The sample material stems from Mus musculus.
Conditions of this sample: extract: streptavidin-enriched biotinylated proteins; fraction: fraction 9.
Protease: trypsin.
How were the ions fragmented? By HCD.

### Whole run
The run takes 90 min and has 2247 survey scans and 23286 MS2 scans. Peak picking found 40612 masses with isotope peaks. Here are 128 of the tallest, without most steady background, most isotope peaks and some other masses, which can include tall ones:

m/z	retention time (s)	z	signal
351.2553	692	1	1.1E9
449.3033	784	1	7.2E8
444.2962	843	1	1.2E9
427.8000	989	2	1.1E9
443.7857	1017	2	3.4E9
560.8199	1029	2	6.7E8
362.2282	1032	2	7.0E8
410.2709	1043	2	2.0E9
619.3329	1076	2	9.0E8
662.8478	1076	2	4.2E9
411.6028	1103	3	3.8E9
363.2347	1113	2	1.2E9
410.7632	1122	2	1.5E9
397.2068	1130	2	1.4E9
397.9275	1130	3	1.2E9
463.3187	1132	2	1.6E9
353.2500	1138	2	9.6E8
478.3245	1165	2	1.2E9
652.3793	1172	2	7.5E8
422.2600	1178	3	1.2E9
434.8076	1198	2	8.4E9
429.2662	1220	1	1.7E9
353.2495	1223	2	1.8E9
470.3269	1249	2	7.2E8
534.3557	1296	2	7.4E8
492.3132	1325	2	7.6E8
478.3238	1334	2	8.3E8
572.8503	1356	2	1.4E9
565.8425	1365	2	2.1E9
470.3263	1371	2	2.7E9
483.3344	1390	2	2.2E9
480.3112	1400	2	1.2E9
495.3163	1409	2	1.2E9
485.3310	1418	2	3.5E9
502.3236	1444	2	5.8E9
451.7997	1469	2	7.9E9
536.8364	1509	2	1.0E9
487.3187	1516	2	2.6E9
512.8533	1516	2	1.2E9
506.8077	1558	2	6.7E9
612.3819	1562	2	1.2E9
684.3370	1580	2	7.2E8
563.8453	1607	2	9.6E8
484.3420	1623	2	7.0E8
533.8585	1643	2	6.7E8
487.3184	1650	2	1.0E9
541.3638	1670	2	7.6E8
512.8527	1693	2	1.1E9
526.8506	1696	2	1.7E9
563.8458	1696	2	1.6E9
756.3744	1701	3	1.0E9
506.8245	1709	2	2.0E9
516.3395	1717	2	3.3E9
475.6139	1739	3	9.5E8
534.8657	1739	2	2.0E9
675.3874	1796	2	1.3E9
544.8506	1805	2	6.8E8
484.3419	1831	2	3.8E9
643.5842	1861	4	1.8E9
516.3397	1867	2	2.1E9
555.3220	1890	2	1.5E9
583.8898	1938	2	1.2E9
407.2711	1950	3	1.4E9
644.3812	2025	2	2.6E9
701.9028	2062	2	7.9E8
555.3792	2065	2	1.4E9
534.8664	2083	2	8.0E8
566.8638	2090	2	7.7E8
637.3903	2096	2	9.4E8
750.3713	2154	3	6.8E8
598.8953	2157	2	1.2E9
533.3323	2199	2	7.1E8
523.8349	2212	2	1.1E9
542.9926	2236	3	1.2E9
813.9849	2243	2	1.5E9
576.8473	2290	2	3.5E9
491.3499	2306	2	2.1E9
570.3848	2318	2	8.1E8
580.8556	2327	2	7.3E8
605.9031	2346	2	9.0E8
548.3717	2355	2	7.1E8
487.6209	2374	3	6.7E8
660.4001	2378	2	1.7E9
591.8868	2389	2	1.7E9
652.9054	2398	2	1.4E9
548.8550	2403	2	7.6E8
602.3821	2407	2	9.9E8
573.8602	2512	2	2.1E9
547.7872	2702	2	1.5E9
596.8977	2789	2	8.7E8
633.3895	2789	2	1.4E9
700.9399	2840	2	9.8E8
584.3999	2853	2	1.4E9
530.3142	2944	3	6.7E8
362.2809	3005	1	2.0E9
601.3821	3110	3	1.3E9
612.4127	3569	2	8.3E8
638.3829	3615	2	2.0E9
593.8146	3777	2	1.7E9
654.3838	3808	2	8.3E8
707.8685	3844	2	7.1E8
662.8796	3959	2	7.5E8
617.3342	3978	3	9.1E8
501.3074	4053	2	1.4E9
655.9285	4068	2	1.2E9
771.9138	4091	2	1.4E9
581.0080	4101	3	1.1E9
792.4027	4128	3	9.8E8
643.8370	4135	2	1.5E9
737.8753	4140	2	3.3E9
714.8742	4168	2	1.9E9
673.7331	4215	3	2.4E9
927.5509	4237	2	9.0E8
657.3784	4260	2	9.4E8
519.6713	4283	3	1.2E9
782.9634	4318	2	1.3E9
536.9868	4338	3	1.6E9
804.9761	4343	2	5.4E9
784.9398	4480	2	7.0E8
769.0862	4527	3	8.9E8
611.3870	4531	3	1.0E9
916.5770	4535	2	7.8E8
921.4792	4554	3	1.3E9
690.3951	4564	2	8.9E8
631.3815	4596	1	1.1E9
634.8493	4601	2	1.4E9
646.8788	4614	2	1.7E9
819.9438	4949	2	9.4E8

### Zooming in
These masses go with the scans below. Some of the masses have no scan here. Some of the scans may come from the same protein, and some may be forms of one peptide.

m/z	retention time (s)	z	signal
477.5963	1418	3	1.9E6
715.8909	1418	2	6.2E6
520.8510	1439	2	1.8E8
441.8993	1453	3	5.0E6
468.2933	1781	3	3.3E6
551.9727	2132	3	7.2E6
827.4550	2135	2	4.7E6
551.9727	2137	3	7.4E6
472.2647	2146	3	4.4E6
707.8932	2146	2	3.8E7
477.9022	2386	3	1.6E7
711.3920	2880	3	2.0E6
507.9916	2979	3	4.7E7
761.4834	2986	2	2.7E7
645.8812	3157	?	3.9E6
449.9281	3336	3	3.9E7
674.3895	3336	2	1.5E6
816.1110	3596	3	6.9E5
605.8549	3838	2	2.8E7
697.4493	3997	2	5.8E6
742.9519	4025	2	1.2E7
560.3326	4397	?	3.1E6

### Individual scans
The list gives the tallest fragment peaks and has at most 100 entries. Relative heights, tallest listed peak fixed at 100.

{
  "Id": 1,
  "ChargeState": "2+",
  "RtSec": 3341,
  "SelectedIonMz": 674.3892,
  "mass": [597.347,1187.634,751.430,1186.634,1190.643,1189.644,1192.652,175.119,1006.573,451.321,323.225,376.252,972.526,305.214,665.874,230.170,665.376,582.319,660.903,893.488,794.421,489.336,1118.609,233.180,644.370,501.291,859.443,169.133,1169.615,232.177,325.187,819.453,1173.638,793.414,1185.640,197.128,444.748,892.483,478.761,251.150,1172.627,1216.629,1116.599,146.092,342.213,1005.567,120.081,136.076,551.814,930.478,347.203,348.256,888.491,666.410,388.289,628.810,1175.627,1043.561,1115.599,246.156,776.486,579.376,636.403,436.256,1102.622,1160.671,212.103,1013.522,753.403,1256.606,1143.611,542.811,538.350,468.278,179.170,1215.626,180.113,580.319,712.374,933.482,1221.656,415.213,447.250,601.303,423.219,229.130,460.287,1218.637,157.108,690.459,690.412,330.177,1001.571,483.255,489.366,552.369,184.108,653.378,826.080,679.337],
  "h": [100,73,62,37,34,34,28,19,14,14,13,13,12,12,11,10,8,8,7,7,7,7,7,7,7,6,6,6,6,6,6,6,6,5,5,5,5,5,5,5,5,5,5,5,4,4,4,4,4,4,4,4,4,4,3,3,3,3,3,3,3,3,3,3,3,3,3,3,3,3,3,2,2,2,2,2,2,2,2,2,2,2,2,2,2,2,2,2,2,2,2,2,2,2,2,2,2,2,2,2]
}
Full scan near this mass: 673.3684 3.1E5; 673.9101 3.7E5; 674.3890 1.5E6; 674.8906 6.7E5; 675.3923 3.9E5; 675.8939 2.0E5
Call: [TMTpro]-ALFDHLTAR (confidence 0.99)
Source protein: Lysophospholipase D GDPD1 (Gdpd1, Q9CRY7)
Ion assignments:
- 120.08: immonium F
- 157.11: y1-H2O
- 175.12: y1
- 229.13: y2-NH3
- 246.16: y2
- 305.21: whole tag
- 330.18: y3-NH3
- 347.20: y3
- 348.26: a1
- 376.25: b1
- 444.75: b5++
- 460.29: y4
- 489.34: b2
- 501.29: b6++
- 542.81: b7-H2O++
- 551.81: b7++
- 580.32: y5-NH3
- 597.35: y5
- 636.40: b3
- 665.87: p-NH3++
- 712.37: y6
- 751.43: b4
- 859.44: y7
- 888.49: b5
- 972.53: y8
- 1001.57: b6
- 1102.62: b7

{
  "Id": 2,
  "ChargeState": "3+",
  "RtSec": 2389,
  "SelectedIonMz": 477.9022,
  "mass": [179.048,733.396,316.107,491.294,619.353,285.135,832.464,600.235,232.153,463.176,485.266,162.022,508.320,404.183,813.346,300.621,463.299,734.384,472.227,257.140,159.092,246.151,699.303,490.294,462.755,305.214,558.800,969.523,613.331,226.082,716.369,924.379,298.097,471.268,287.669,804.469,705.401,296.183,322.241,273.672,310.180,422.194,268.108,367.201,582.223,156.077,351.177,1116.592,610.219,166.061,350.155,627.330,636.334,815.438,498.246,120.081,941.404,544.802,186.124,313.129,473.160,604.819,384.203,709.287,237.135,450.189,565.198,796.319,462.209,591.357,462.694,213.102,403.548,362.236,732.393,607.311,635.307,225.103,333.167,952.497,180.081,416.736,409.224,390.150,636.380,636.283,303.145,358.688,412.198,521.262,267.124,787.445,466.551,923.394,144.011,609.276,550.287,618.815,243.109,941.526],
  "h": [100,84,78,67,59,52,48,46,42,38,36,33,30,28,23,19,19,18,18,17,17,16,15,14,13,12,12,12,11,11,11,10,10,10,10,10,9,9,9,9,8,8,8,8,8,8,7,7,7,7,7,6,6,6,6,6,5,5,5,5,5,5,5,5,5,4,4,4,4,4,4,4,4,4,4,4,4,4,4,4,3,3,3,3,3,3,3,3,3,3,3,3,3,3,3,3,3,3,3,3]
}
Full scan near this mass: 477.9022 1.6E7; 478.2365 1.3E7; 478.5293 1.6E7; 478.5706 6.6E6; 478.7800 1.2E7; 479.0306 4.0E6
Call: [TMTpro]-WQNVHFHC[Carbamidomethyl] (confidence 0.99)
Source protein: Calcium/calmodulin-dependent protein kinase type II subunit beta (Camk2b, P28652)
Ion assignments:
- 120.08: immonium F
- 159.09: immonium W
- 179.05: y1
- 237.14: VH internal
- 243.11: QN internal
- 257.14: HF-CO internal
- 285.14: HF internal
- 298.10: y2-H2O
- 300.62: y4++
- 305.21: whole tag
- 316.11: y2
- 350.16: y5++
- 351.18: NVH internal
- 384.20: VHF internal
- 422.19: HFH internal
- 462.69: y7-NH3++
- 463.18: y3
- 463.30: a1
- 472.23: p-NH3+++
- 485.27: b5++
- 491.29: b1
- 498.25: NVHF internal
- 521.26: VHFH internal
- 550.29: b6-NH3++
- 558.80: b6++
- 582.22: y4-H2O
- 591.36: a2
- 600.24: y4
- 618.82: b7-NH3++
- 619.35: b2
- 627.33: b7++
- 699.30: y5
- 705.40: a3
- 716.37: b3-NH3
- 733.40: b3
- 796.32: y6-NH3
- 804.47: a4
- 813.35: y6
- 815.44: b4-NH3
- 832.46: b4
- 924.38: y7-NH3
- 941.40: y7
- 941.53: a5
- 952.50: b5-NH3
- 969.52: b5
- 1116.59: b6

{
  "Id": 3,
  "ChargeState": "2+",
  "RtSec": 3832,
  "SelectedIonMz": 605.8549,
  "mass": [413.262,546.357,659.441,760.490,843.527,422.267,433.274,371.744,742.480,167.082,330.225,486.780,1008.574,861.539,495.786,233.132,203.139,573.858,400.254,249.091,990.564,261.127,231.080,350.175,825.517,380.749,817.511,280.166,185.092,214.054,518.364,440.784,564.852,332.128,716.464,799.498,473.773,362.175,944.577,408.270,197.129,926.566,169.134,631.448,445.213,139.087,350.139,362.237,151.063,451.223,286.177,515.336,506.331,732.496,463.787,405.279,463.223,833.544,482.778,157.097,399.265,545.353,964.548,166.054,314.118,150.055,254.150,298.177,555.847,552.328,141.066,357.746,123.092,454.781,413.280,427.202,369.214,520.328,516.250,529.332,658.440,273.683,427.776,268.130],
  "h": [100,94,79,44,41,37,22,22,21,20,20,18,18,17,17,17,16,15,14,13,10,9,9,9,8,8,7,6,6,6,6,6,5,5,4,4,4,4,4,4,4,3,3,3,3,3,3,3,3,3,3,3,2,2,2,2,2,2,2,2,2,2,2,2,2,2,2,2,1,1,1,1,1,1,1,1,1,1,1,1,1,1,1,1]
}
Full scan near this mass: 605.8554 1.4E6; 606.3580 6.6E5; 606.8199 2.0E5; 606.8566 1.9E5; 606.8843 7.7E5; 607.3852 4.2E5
Call: [TMTpro]-GAILTTM[Oxidation]LA (confidence 0.99)
Source protein: Calcium/calmodulin-dependent protein kinase type II subunit beta (Camk2b, P28652) (or a close relative)
Ion assignments:
- 203.14: y2
- 231.08: TM[Oxidation]-H2O internal
- 233.13: M[Oxidation]L-CO internal
- 249.09: TM[Oxidation] internal
- 261.13: M[Oxidation]L internal
- 286.18: y3-CH4SO
- 332.13: TTM[Oxidation]-H2O internal
- 350.14: TTM[Oxidation] internal
- 350.18: y3
- 362.18: TM[Oxidation]L internal
- 362.24: b1
- 405.28: a2
- 433.27: b2
- 451.22: y4
- 463.22: LTTM[Oxidation] internal
- 518.36: a3
- 546.36: b3
- 573.86: p-CH4SO++
- 631.45: a4
- 659.44: b4
- 732.50: a5
- 742.48: b5-H2O
- 760.49: b5
- 833.54: a6
- 843.53: b6-H2O
- 861.54: b6
- 944.58: b7-CH4SO
- 990.56: b7-H2O
- 1008.57: b7

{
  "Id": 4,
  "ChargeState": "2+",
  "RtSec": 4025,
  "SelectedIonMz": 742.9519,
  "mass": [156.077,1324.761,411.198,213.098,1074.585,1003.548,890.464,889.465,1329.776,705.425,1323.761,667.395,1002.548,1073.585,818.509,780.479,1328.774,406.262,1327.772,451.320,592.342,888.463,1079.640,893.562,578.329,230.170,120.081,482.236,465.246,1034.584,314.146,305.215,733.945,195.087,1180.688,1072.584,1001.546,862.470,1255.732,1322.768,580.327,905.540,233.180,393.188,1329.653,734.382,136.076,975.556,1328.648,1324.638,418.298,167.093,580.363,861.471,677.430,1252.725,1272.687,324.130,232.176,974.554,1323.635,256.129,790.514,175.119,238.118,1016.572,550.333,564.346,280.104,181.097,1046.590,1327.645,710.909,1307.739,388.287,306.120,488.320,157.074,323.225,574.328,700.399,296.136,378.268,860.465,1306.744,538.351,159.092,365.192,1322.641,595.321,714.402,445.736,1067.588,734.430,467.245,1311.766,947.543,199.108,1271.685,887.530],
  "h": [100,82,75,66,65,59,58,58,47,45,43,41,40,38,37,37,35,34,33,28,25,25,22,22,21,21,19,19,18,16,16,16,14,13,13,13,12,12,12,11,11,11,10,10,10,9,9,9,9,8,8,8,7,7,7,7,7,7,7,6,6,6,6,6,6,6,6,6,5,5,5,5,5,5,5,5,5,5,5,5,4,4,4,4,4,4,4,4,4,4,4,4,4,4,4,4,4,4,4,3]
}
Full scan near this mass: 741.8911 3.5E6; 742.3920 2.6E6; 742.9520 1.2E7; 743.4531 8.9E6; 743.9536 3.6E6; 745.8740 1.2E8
Call: [TMTpro]-TWLLSEK[TMTpro] (confidence 0.99)
Source protein: Protein kish-B (Tmem167b, Q80X45)
Ion assignments:
- 159.09: immonium W
- 305.22: whole tag
- 378.27: a1
- 406.26: b1
- 451.32: y1
- 564.35: a2
- 574.33: b2-H2O
- 580.36: y2
- 592.34: b2
- 667.40: y3
- 677.43: a3
- 705.43: b3
- 733.95: p-H2O++
- 780.48: y4
- 790.51: a4
- 818.51: b4
- 887.53: b5-H2O
- 893.56: y5
- 905.54: b5
- 1016.57: b6-H2O
- 1034.58: b6
- 1079.64: y6

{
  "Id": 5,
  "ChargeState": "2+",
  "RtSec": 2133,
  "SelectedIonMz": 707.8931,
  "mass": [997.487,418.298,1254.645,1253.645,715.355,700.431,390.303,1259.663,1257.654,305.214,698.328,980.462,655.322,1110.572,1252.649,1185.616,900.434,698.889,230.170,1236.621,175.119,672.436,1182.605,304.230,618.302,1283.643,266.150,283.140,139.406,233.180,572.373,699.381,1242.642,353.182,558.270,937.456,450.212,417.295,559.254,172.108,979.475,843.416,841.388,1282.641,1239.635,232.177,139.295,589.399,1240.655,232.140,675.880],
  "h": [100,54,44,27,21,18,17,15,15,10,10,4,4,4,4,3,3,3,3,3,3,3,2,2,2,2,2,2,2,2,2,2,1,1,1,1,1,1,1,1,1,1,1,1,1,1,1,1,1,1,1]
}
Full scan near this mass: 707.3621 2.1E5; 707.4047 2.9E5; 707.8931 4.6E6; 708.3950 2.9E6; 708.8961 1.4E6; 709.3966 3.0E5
Call: [TMTpro]-LPGQPPASMGR (confidence 0.99)
Source protein: Rab GDP dissociation inhibitor beta (Gdi2, Q61598)
Ion assignments:
- 175.12: y1
- 232.14: y2
- 266.15: PPA internal
- 283.14: PGQ internal
- 305.21: whole tag
- 353.18: PPAS internal
- 390.30: a1
- 418.30: b1
- 450.21: y4
- 572.37: b3
- 618.30: y6
- 672.44: a4
- 698.33: y7-NH3
- 698.89: p-H2O++
- 699.38: p-NH3++
- 700.43: b4
- 715.36: y7
- 843.42: y8
- 900.43: y9
- 979.48: y10-H2O
- 980.46: y10-NH3
- 997.49: y10
- 1240.66: b10

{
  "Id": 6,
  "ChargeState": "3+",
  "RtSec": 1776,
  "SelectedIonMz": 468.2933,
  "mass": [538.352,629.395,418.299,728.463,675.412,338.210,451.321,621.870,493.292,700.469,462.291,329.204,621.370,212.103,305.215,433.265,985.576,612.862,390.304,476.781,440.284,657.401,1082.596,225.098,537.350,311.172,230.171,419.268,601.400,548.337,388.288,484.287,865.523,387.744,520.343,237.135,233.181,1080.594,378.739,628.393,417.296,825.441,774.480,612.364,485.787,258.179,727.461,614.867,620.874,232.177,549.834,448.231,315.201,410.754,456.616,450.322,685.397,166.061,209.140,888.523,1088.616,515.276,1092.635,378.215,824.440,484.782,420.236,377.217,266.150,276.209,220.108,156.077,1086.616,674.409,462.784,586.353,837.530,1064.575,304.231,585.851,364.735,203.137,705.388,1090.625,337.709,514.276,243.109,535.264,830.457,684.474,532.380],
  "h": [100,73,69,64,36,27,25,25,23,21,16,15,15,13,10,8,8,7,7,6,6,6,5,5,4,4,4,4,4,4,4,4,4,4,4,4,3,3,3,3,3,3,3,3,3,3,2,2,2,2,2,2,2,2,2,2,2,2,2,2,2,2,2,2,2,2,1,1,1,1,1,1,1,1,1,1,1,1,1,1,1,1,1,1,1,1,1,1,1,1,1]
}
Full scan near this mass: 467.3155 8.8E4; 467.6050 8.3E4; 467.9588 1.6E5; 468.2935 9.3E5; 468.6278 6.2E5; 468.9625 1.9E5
Call: [TMTpro]-LPNVHSK[TMTpro] (confidence 0.99)
Source protein: Aminoacyl tRNA synthase complex-interacting multifunctional protein 2 (Aimp2, Q8R010)
Ion assignments:
- 209.14: VH-CO internal
- 212.10: PN internal
- 225.10: HS internal
- 237.14: VH internal
- 305.22: whole tag
- 311.17: PNV internal
- 329.20: y3-H2O++
- 338.21: y3++
- 378.74: y4-H2O++
- 387.74: y4++
- 390.30: a1
- 418.30: b1
- 433.27: b5++
- 448.23: PNVH internal
- 451.32: y1
- 462.29: p-H2O+++
- 476.78: b6++
- 484.29: y6-H2O++
- 484.78: y6-NH3++
- 493.29: y6++
- 520.34: y2-H2O
- 535.26: PNVHS internal
- 538.35: y2
- 601.40: a3
- 612.36: b3-NH3
- 629.40: b3
- 657.40: y3-H2O
- 675.41: y3
- 700.47: a4
- 728.46: b4
- 774.48: y4
- 837.53: a5
- 865.52: b5
- 888.52: y5
- 985.58: y6

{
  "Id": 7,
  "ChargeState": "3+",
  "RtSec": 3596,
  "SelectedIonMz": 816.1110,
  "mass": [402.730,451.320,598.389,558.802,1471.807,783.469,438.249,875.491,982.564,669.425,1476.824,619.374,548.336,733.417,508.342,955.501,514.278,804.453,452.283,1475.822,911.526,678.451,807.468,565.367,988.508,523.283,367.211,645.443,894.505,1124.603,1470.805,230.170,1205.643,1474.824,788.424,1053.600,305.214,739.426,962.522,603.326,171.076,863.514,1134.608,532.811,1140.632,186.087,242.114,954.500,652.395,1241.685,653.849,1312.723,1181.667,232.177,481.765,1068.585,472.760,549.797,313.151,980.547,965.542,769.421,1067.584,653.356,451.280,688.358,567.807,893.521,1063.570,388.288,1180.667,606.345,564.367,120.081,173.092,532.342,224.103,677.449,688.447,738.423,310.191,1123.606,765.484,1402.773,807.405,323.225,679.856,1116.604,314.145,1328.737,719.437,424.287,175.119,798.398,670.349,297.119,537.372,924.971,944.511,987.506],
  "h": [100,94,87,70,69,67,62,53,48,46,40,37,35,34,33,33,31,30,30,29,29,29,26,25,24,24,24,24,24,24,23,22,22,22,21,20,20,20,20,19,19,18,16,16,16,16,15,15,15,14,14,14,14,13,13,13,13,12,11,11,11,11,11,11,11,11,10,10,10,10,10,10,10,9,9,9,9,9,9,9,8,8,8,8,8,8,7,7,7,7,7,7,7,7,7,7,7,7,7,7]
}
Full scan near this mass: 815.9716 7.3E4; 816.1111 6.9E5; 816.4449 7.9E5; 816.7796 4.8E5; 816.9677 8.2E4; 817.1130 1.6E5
Call: [TMTpro]-TAAANAASTAATSAAQNAFK[TMTpro] (confidence 0.99)
Source protein: Secretory carrier-associated membrane protein 1 (Scamp1, Q8K021)
Ion assignments:
- 120.08: immonium F
- 305.21: whole tag
- 314.15: AQN internal
- 451.32: y1
- 548.34: b3
- 598.39: y2
- 619.37: b4
- 652.40: y3-NH3
- 669.43: y3
- 733.42: b5
- 783.47: y4
- 804.45: b6
- 875.49: b7
- 894.51: y5-NH3
- 911.53: y5
- 944.51: b8-H2O
- 962.52: b8
- 965.54: y6-NH3
- 982.56: y6
- 1053.60: y7
- 1063.57: b9
- 1116.60: b10-H2O
- 1123.61: y8-NH3
- 1134.61: b10
- 1140.63: y8
- 1205.64: b11
- 1241.69: y9
- 1312.72: y10

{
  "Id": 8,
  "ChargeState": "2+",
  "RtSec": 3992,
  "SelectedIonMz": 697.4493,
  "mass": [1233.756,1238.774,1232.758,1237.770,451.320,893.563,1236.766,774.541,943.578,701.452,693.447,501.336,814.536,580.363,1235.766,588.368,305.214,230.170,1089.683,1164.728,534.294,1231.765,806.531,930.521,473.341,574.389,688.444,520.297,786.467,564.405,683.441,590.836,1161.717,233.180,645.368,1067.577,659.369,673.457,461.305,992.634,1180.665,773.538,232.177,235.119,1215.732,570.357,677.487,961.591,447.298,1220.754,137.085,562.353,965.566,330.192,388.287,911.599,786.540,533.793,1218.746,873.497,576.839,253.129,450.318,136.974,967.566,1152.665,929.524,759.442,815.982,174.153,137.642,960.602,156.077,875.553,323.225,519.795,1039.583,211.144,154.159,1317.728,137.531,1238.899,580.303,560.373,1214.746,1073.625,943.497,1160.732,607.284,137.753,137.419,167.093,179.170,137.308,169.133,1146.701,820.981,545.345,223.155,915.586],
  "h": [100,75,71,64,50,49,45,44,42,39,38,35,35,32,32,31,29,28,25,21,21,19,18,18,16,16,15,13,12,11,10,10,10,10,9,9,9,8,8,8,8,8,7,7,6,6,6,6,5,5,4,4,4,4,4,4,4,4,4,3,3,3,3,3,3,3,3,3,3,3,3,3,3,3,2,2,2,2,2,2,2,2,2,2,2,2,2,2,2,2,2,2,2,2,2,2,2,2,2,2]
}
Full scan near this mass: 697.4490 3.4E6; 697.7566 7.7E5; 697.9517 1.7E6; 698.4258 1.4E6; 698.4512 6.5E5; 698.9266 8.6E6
Call: [TMTpro]-PVSLLEK[TMTpro] (confidence 0.99)
Source protein: Myc box-dependent-interacting protein 1 (Bin1, O08539) (or a close relative)
Ion assignments:
- 305.21: whole tag
- 451.32: y1
- 473.34: a2
- 501.34: b2
- 560.37: a3
- 562.35: y2-H2O
- 570.36: b3-H2O
- 580.36: y2
- 588.37: b3
- 673.46: a4
- 683.44: b4-H2O
- 688.44: p-H2O++
- 693.45: y3
- 701.45: b4
- 786.54: a5
- 806.53: y4
- 814.54: b5
- 875.55: y5-H2O
- 893.56: y5
- 915.59: a6
- 943.58: b6
- 992.63: y6

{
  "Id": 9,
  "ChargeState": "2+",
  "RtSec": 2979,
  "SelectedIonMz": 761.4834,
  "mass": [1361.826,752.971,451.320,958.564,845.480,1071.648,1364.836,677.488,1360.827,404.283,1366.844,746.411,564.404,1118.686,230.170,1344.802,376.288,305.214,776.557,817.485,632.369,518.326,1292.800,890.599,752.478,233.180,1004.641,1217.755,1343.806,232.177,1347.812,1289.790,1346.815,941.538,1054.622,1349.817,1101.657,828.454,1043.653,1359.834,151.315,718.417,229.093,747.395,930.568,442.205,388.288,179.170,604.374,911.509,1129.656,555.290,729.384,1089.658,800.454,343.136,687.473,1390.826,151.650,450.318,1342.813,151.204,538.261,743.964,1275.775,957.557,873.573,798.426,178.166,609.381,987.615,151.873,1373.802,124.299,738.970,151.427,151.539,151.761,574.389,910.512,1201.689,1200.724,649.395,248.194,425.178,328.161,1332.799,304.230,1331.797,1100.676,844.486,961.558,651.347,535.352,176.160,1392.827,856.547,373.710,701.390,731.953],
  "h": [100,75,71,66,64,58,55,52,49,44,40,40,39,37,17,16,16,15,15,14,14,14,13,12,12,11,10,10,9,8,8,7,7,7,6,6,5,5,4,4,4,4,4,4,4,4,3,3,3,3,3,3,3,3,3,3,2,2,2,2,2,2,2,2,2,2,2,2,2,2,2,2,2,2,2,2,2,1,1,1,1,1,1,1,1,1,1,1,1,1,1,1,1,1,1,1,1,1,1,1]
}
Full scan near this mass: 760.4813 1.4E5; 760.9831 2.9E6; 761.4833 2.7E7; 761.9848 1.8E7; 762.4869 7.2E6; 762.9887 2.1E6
Call: [TMTpro]-VNNNVLIK[TMTpro] (confidence 0.99)
Source protein: Lysophospholipase D GDPD1 (Gdpd1, Q9CRY7)
Ion assignments:
- 229.09: NN internal
- 305.21: whole tag
- 328.16: NNV internal
- 343.14: NNN internal
- 376.29: a1
- 404.28: b1
- 442.21: NNNV internal
- 451.32: y1
- 518.33: b2
- 564.40: y2
- 604.37: a3
- 632.37: b3
- 677.49: y3
- 718.42: a4
- 729.38: b4-NH3
- 746.41: b4
- 752.48: p-H2O++
- 752.97: p-NH3++
- 776.56: y4
- 817.49: a5
- 828.45: b5-NH3
- 845.48: b5
- 873.57: y5-NH3
- 890.60: y5
- 930.57: a6
- 941.54: b6-NH3
- 958.56: b6
- 987.62: y6-NH3
- 1004.64: y6
- 1043.65: a7
- 1054.62: b7-NH3
- 1071.65: b7
- 1101.66: y7-NH3
- 1118.69: y7

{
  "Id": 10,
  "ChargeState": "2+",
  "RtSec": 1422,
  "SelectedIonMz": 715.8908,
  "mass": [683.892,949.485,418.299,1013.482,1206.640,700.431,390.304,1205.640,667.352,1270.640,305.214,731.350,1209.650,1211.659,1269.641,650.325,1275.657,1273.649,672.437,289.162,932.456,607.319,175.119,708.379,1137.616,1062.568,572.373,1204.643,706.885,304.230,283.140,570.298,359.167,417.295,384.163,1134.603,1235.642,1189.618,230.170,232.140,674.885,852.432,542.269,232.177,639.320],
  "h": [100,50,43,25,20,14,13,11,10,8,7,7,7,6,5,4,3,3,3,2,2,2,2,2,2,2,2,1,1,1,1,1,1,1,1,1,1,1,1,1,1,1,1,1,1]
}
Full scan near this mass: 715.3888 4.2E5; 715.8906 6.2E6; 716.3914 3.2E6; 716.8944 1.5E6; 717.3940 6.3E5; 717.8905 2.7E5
Relative to scan 5, the neutral mass is about 16.00 Da heavier. Shared peaks include scan 5's b1, b3, b4, y1 and y2. Shifted by that mass: that scan's y7 to 731.35, y10 to 1013.48.
Call: [TMTpro]-LPGQPPASM[Oxidation]GR (confidence 0.99)
Source protein: Rab GDP dissociation inhibitor beta (Gdi2, Q61598)
Ion assignments:
- 175.12: y1
- 232.14: y2
- 283.14: PGQ internal
- 305.21: whole tag
- 390.30: a1
- 418.30: b1
- 570.30: y6-CH4SO
- 572.37: b3
- 667.35: y7-CH4SO
- 672.44: a4
- 683.89: p-CH4SO++
- 700.43: b4
- 706.89: p-H2O++
- 731.35: y7
- 852.43: y9-CH4SO
- 949.49: y10-CH4SO
- 1013.48: y10

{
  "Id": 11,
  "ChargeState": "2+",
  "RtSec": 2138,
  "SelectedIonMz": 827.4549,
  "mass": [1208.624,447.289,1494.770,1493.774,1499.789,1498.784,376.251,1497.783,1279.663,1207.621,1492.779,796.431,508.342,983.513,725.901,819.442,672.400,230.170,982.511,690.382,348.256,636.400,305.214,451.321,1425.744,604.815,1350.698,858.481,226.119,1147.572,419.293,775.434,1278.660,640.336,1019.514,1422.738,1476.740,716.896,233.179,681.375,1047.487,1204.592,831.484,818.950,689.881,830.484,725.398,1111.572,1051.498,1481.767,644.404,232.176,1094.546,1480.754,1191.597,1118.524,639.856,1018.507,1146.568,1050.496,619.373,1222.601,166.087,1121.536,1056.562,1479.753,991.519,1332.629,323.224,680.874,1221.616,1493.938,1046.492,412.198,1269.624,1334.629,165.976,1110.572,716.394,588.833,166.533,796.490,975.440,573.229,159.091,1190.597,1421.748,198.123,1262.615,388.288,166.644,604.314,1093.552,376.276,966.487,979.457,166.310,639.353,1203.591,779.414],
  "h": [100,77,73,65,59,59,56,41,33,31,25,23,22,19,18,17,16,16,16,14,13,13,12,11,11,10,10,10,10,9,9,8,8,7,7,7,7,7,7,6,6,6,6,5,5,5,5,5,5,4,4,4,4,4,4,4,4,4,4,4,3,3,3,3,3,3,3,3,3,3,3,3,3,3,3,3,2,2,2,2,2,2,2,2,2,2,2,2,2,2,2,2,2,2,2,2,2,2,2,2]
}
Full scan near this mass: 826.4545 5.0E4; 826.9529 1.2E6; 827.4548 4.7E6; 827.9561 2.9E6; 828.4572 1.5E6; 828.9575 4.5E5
Call: [TMTpro]-AAPQWC[Carbamidomethyl]QGK[TMTpro] (confidence 0.99)
Source protein: Myc box-dependent-interacting protein 1 (Bin1, O08539)
Ion assignments:
- 159.09: immonium W
- 305.21: whole tag
- 348.26: a1
- 376.25: b1
- 412.20: PQW internal
- 419.29: a2
- 447.29: b2
- 451.32: y1
- 508.34: y2
- 604.31: y7++
- 619.37: y3-NH3
- 636.40: y3
- 644.40: a4
- 672.40: b4
- 796.43: y4
- 830.48: a5
- 858.48: b5
- 982.51: y5
- 983.51: y5 13C
- 1018.51: b6
- 1093.55: y6-NH3
- 1110.57: y6
- 1146.57: b7
- 1190.60: y7-NH3
- 1203.59: b8
- 1207.62: y7
- 1278.66: y8

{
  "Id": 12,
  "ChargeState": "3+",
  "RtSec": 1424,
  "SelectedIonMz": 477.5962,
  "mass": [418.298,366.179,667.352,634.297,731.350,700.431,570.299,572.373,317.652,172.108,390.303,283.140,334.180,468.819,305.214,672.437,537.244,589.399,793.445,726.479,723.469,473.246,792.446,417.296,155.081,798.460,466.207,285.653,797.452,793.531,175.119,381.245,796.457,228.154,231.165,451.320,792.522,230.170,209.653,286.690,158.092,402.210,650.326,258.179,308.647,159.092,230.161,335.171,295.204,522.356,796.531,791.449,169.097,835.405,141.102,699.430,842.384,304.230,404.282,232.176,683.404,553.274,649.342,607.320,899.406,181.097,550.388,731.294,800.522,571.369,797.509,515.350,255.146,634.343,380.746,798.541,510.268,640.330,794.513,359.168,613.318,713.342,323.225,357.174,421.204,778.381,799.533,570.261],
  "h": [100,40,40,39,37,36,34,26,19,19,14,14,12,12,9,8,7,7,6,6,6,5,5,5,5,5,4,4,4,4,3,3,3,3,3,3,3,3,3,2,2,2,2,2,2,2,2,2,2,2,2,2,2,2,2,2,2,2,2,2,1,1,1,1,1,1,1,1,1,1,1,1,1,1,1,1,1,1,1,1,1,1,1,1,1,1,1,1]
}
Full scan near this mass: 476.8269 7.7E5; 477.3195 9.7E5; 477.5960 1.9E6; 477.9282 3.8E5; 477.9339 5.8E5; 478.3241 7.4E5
The same neutral mass as scan 10, at another charge and at about the same time. Recurring here: that scan's b1, b3, b4, y1 and y7.
Call: [TMTpro]-LPGQPPASM[Oxidation]GR (confidence 0.99)
Source protein: Rab GDP dissociation inhibitor beta (Gdi2, Q61598)
Ion assignments:
- 141.10: PA-CO internal
- 155.08: PG internal
- 158.09: y1-NH3
- 169.10: PA internal
- 175.12: y1
- 283.14: PGQ internal
- 285.65: y6-CH4SO++
- 305.21: whole tag
- 308.65: y6-H2O++
- 317.65: y6++
- 334.18: y7-CH4SO++
- 357.17: y7-H2O++
- 366.18: y7++
- 390.30: a1
- 402.21: y4-CH4SO
- 418.30: b1
- 421.20: y8-H2O++
- 466.21: y4
- 473.25: y5-CH4SO
- 515.35: b2
- 537.24: y5
- 570.30: y6-CH4SO
- 572.37: b3
- 634.30: y6
- 667.35: y7-CH4SO
- 672.44: a4
- 683.40: b4-NH3
- 700.43: b4
- 713.34: y7-H2O
- 731.35: y7
- 842.38: y8-NH3
- 899.41: y9-NH3

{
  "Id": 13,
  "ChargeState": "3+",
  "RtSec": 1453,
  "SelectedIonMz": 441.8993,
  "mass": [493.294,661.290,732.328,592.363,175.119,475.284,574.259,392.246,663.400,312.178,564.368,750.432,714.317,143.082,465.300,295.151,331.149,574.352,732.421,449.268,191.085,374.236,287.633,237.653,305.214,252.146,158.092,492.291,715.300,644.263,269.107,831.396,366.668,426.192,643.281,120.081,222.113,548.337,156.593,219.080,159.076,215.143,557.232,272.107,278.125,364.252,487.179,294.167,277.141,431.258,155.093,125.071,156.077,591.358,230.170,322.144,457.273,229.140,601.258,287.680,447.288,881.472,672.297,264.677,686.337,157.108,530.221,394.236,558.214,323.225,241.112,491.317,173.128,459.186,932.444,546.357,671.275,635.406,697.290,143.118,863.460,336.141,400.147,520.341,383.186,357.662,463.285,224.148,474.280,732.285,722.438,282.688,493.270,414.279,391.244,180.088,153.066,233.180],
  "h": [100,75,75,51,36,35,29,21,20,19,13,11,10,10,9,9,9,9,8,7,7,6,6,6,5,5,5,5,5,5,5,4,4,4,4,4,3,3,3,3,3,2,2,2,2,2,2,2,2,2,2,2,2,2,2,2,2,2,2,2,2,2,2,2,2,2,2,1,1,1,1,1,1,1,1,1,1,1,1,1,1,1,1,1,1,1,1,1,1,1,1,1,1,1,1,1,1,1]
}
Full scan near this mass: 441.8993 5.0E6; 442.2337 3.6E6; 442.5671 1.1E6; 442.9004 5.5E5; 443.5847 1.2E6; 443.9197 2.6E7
Call: [TMTpro]-STVASMMHR (confidence 0.99)
Source protein: Calcium/calmodulin-dependent protein kinase type II subunit beta (Camk2b, P28652) (or a close relative)
Ion assignments:
- 156.59: y2++
- 157.11: y1-H2O
- 158.09: y1-NH3
- 159.08: AS internal
- 175.12: y1
- 191.09: SM-CO internal
- 219.08: SM internal
- 222.11: y3++
- 241.11: MH-CO internal
- 269.11: MH internal
- 287.63: y4++
- 294.17: y2-H2O
- 295.15: y2-NH3
- 305.21: whole tag
- 312.18: y2
- 322.14: y5-H2O++
- 331.15: y5++
- 357.66: y6-H2O++
- 364.25: a1
- 366.67: y6++
- 392.25: b1
- 400.15: MMH internal
- 426.19: y3-NH3
- 465.30: a2
- 475.28: b2-H2O
- 487.18: SMMH internal
- 493.29: b2
- 557.23: y4-NH3
- 564.37: a3
- 574.26: y4
- 574.35: b3-H2O
- 592.36: b3
- 635.41: a4
- 643.28: y5-H2O
- 644.26: y5-NH3
- 661.29: y5
- 663.40: b4
- 714.32: y6-H2O
- 715.30: y6-NH3
- 722.44: a5
- 732.33: y6
- 732.42: b5-H2O
- 750.43: b5
- 831.40: y7
- 863.46: b6-H2O
- 881.47: b6
- 932.44: y8

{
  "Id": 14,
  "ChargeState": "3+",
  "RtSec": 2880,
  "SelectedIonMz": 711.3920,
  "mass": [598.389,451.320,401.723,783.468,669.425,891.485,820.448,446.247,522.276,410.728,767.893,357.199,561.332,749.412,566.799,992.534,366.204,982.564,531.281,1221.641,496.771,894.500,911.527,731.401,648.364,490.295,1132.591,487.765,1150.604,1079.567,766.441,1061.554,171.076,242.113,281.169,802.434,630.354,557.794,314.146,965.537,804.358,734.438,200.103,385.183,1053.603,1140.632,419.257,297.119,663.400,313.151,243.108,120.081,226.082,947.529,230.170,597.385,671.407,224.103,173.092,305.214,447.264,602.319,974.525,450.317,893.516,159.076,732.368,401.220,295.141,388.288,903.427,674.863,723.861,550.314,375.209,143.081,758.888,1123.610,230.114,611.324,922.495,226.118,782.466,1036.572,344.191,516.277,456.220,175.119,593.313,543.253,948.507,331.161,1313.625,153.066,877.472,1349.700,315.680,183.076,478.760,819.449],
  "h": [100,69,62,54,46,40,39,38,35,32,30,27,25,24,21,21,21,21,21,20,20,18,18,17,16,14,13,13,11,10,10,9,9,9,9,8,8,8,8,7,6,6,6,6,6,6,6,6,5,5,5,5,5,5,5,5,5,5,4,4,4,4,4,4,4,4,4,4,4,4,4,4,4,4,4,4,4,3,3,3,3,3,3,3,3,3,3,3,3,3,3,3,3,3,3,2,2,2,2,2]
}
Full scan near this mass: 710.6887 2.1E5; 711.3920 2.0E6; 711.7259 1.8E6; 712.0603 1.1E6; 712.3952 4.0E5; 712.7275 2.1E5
Against scan 7, the neutral mass is about 314.16 Da lighter. The peaks in common include that scan's y1, y2, y3, y4, y5, y6, y7 and y8. Shifted by that mass: that scan's b5 to 419.26 (b1 here), b6 to 490.30 (b2 here), b7 to 561.33 (b3 here), b8 to 648.36 (b4 here), b9 to 749.41 (b5 here).
Call: [TMTpro]-NAASTAATSAAQNAFK[TMTpro] (confidence 0.99)
Source protein: Secretory carrier-associated membrane protein 1 (Scamp1, Q8K021)
Ion assignments:
- 120.08: immonium F
- 143.08: AA internal
- 159.08: AS internal
- 173.09: TA internal
- 200.10: AQ internal
- 230.11: AAS internal
- 243.11: QN internal
- 305.21: whole tag
- 314.15: AQN internal
- 331.16: AAST internal
- 385.18: AAQN internal
- 419.26: b1
- 451.32: y1
- 490.30: b2
- 561.33: b3
- 598.39: y2
- 630.35: b4-H2O
- 648.36: b4
- 669.43: y3
- 731.40: b5-H2O
- 749.41: b5
- 766.44: y4-NH3
- 783.47: y4
- 802.43: b6-H2O
- 820.45: b6
- 891.49: b7
- 894.50: y5-NH3
- 911.53: y5
- 965.54: y6-NH3
- 974.53: b8-H2O
- 982.56: y6
- 992.53: b8
- 1036.57: y7-NH3
- 1053.60: y7
- 1061.55: b9-H2O
- 1079.57: b9
- 1123.61: y8-NH3
- 1132.59: b10-H2O
- 1140.63: y8
- 1150.60: b10
- 1221.64: b11
- 1349.70: b12

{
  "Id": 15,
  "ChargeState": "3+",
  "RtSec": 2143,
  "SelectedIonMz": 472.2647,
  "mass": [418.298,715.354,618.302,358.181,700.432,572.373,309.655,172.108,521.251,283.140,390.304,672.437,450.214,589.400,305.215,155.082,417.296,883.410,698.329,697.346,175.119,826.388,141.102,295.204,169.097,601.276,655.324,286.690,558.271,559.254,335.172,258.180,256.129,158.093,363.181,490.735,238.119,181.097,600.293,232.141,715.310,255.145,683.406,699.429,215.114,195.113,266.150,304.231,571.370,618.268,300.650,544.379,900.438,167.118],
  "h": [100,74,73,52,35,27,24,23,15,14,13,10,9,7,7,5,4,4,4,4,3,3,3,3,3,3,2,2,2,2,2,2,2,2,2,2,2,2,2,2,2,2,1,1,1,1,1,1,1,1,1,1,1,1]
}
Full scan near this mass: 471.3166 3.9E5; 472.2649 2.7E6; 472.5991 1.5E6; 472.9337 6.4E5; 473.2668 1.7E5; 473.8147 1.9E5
Same neutral mass as scan 5, in a different charge state and at about the same time. Recurring here: that scan's b3, b4, y1, y2, y4, y6, y7 and y9.
Call: [TMTpro]-LPGQPPASMGR (confidence 0.99)
Source protein: Rab GDP dissociation inhibitor beta (Gdi2, Q61598)
Ion assignments:
- 141.10: PA-CO internal
- 155.08: PG internal
- 158.09: y1-NH3
- 167.12: PP-CO internal
- 169.10: PA internal
- 175.12: y1
- 195.11: PP internal
- 215.11: y2-NH3
- 232.14: y2
- 238.12: PAS-H2O internal
- 256.13: PAS internal
- 266.15: PPA internal
- 283.14: PGQ internal
- 300.65: y6-H2O++
- 305.22: whole tag
- 309.66: y6++
- 358.18: y7++
- 363.18: y3
- 390.30: a1
- 418.30: b1
- 450.21: y4
- 490.74: y10-NH3++
- 521.25: y5
- 544.38: a3
- 572.37: b3
- 600.29: y6-H2O
- 601.28: y6-NH3
- 618.30: y6
- 672.44: a4
- 683.41: b4-NH3
- 697.35: y7-H2O
- 698.33: y7-NH3
- 700.43: b4
- 715.35: y7
- 826.39: y8-NH3
- 883.41: y9-NH3
- 900.44: y9

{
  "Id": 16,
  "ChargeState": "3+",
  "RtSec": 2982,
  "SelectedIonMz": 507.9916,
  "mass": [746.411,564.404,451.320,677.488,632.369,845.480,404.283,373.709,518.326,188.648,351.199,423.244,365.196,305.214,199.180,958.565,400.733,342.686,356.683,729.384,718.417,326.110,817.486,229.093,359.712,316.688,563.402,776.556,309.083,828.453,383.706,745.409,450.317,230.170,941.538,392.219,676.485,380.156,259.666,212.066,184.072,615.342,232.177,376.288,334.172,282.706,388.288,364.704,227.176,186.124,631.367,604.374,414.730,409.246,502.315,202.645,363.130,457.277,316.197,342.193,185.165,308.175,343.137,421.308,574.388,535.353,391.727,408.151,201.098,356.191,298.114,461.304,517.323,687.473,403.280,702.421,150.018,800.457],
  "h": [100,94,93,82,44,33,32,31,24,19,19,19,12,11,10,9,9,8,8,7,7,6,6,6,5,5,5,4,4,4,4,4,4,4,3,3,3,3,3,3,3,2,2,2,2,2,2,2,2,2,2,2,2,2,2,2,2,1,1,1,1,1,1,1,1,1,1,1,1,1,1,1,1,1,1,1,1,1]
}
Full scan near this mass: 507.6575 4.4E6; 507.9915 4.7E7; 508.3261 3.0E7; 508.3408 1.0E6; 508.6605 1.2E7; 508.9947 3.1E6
Same neutral mass as scan 9, in a different charge state and at about the same time. Recurring here: that scan's b3, b4, b5, b6, y1, y2, y3 and y4.
Call: [TMTpro]-VNNNVLIK[TMTpro] (confidence 0.99)
Source protein: Lysophospholipase D GDPD1 (Gdpd1, Q9CRY7)
Ion assignments:
- 199.18: LI-CO internal
- 201.10: NN-CO internal
- 227.18: LI internal
- 229.09: NN internal
- 282.71: y2++
- 305.21: whole tag
- 343.14: NNN internal
- 376.29: a1
- 404.28: b1
- 451.32: y1
- 502.32: p-NH3+++
- 518.33: b2
- 564.40: y2
- 604.37: a3
- 615.34: b3-NH3
- 632.37: b3
- 677.49: y3
- 718.42: a4
- 729.38: b4-NH3
- 746.41: b4
- 776.56: y4
- 817.49: a5
- 828.45: b5-NH3
- 845.48: b5
- 941.54: b6-NH3
- 958.57: b6

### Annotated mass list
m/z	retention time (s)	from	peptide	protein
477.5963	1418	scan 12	[TMTpro]-LPGQPPASM[Oxidation]GR	Gdi2
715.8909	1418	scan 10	[TMTpro]-LPGQPPASM[Oxidation]GR	Gdi2
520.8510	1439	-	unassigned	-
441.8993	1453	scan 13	[TMTpro]-STVASMMHR	Camk2b (or a close relative)
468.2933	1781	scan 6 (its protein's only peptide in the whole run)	[TMTpro]-LPNVHSK[TMTpro]	Aimp2 (rests on one peptide)
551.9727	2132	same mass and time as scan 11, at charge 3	[TMTpro]-AAPQWC[Carbamidomethyl]QGK[TMTpro]	Bin1
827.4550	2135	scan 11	[TMTpro]-AAPQWC[Carbamidomethyl]QGK[TMTpro]	Bin1
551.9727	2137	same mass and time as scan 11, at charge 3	[TMTpro]-AAPQWC[Carbamidomethyl]QGK[TMTpro]	Bin1
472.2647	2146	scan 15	[TMTpro]-LPGQPPASMGR	Gdi2
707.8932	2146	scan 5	[TMTpro]-LPGQPPASMGR	Gdi2
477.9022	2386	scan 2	[TMTpro]-WQNVHFHC[Carbamidomethyl]	Camk2b
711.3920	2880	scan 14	[TMTpro]-NAASTAATSAAQNAFK[TMTpro]	Scamp1
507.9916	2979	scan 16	[TMTpro]-VNNNVLIK[TMTpro]	Gdpd1
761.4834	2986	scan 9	[TMTpro]-VNNNVLIK[TMTpro]	Gdpd1
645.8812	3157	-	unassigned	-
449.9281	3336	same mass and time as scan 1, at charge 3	[TMTpro]-ALFDHLTAR	Gdpd1
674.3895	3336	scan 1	[TMTpro]-ALFDHLTAR	Gdpd1
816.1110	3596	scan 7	[TMTpro]-TAAANAASTAATSAAQNAFK[TMTpro]	Scamp1
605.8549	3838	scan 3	[TMTpro]-GAILTTM[Oxidation]LA	Camk2b (or a close relative)
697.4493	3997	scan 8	[TMTpro]-PVSLLEK[TMTpro]	Bin1 (or a close relative)
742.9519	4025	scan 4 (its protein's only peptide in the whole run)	[TMTpro]-TWLLSEK[TMTpro]	Tmem167b (rests on one peptide)
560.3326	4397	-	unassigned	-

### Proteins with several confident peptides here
- Scans 1, 9 and 16: 2 peptides of Lysophospholipase D GDPD1 (Gdpd1, Q9CRY7). These scans cover residues 154-161 and 263-271 of its 314 residues.
- Scans 2, 3 and 13: 3 peptides of Calcium/calmodulin-dependent protein kinase type II subunit beta (Camk2b, P28652). These scans cover residues 276-284, 302-310 and 526-533 of its 542 residues. 2 of the peptides could also come from a close relative.
- Scans 7 and 14: 2 peptides of Secretory carrier-associated membrane protein 1 (Scamp1, Q8K021). These scans cover residues 315-334 of its 338 residues.
- Scans 8 and 11: 2 peptides of Myc box-dependent-interacting protein 1 (Bin1, O08539). These scans cover residues 174-189 of its 588 residues. 1 of the peptides could also come from a close relative.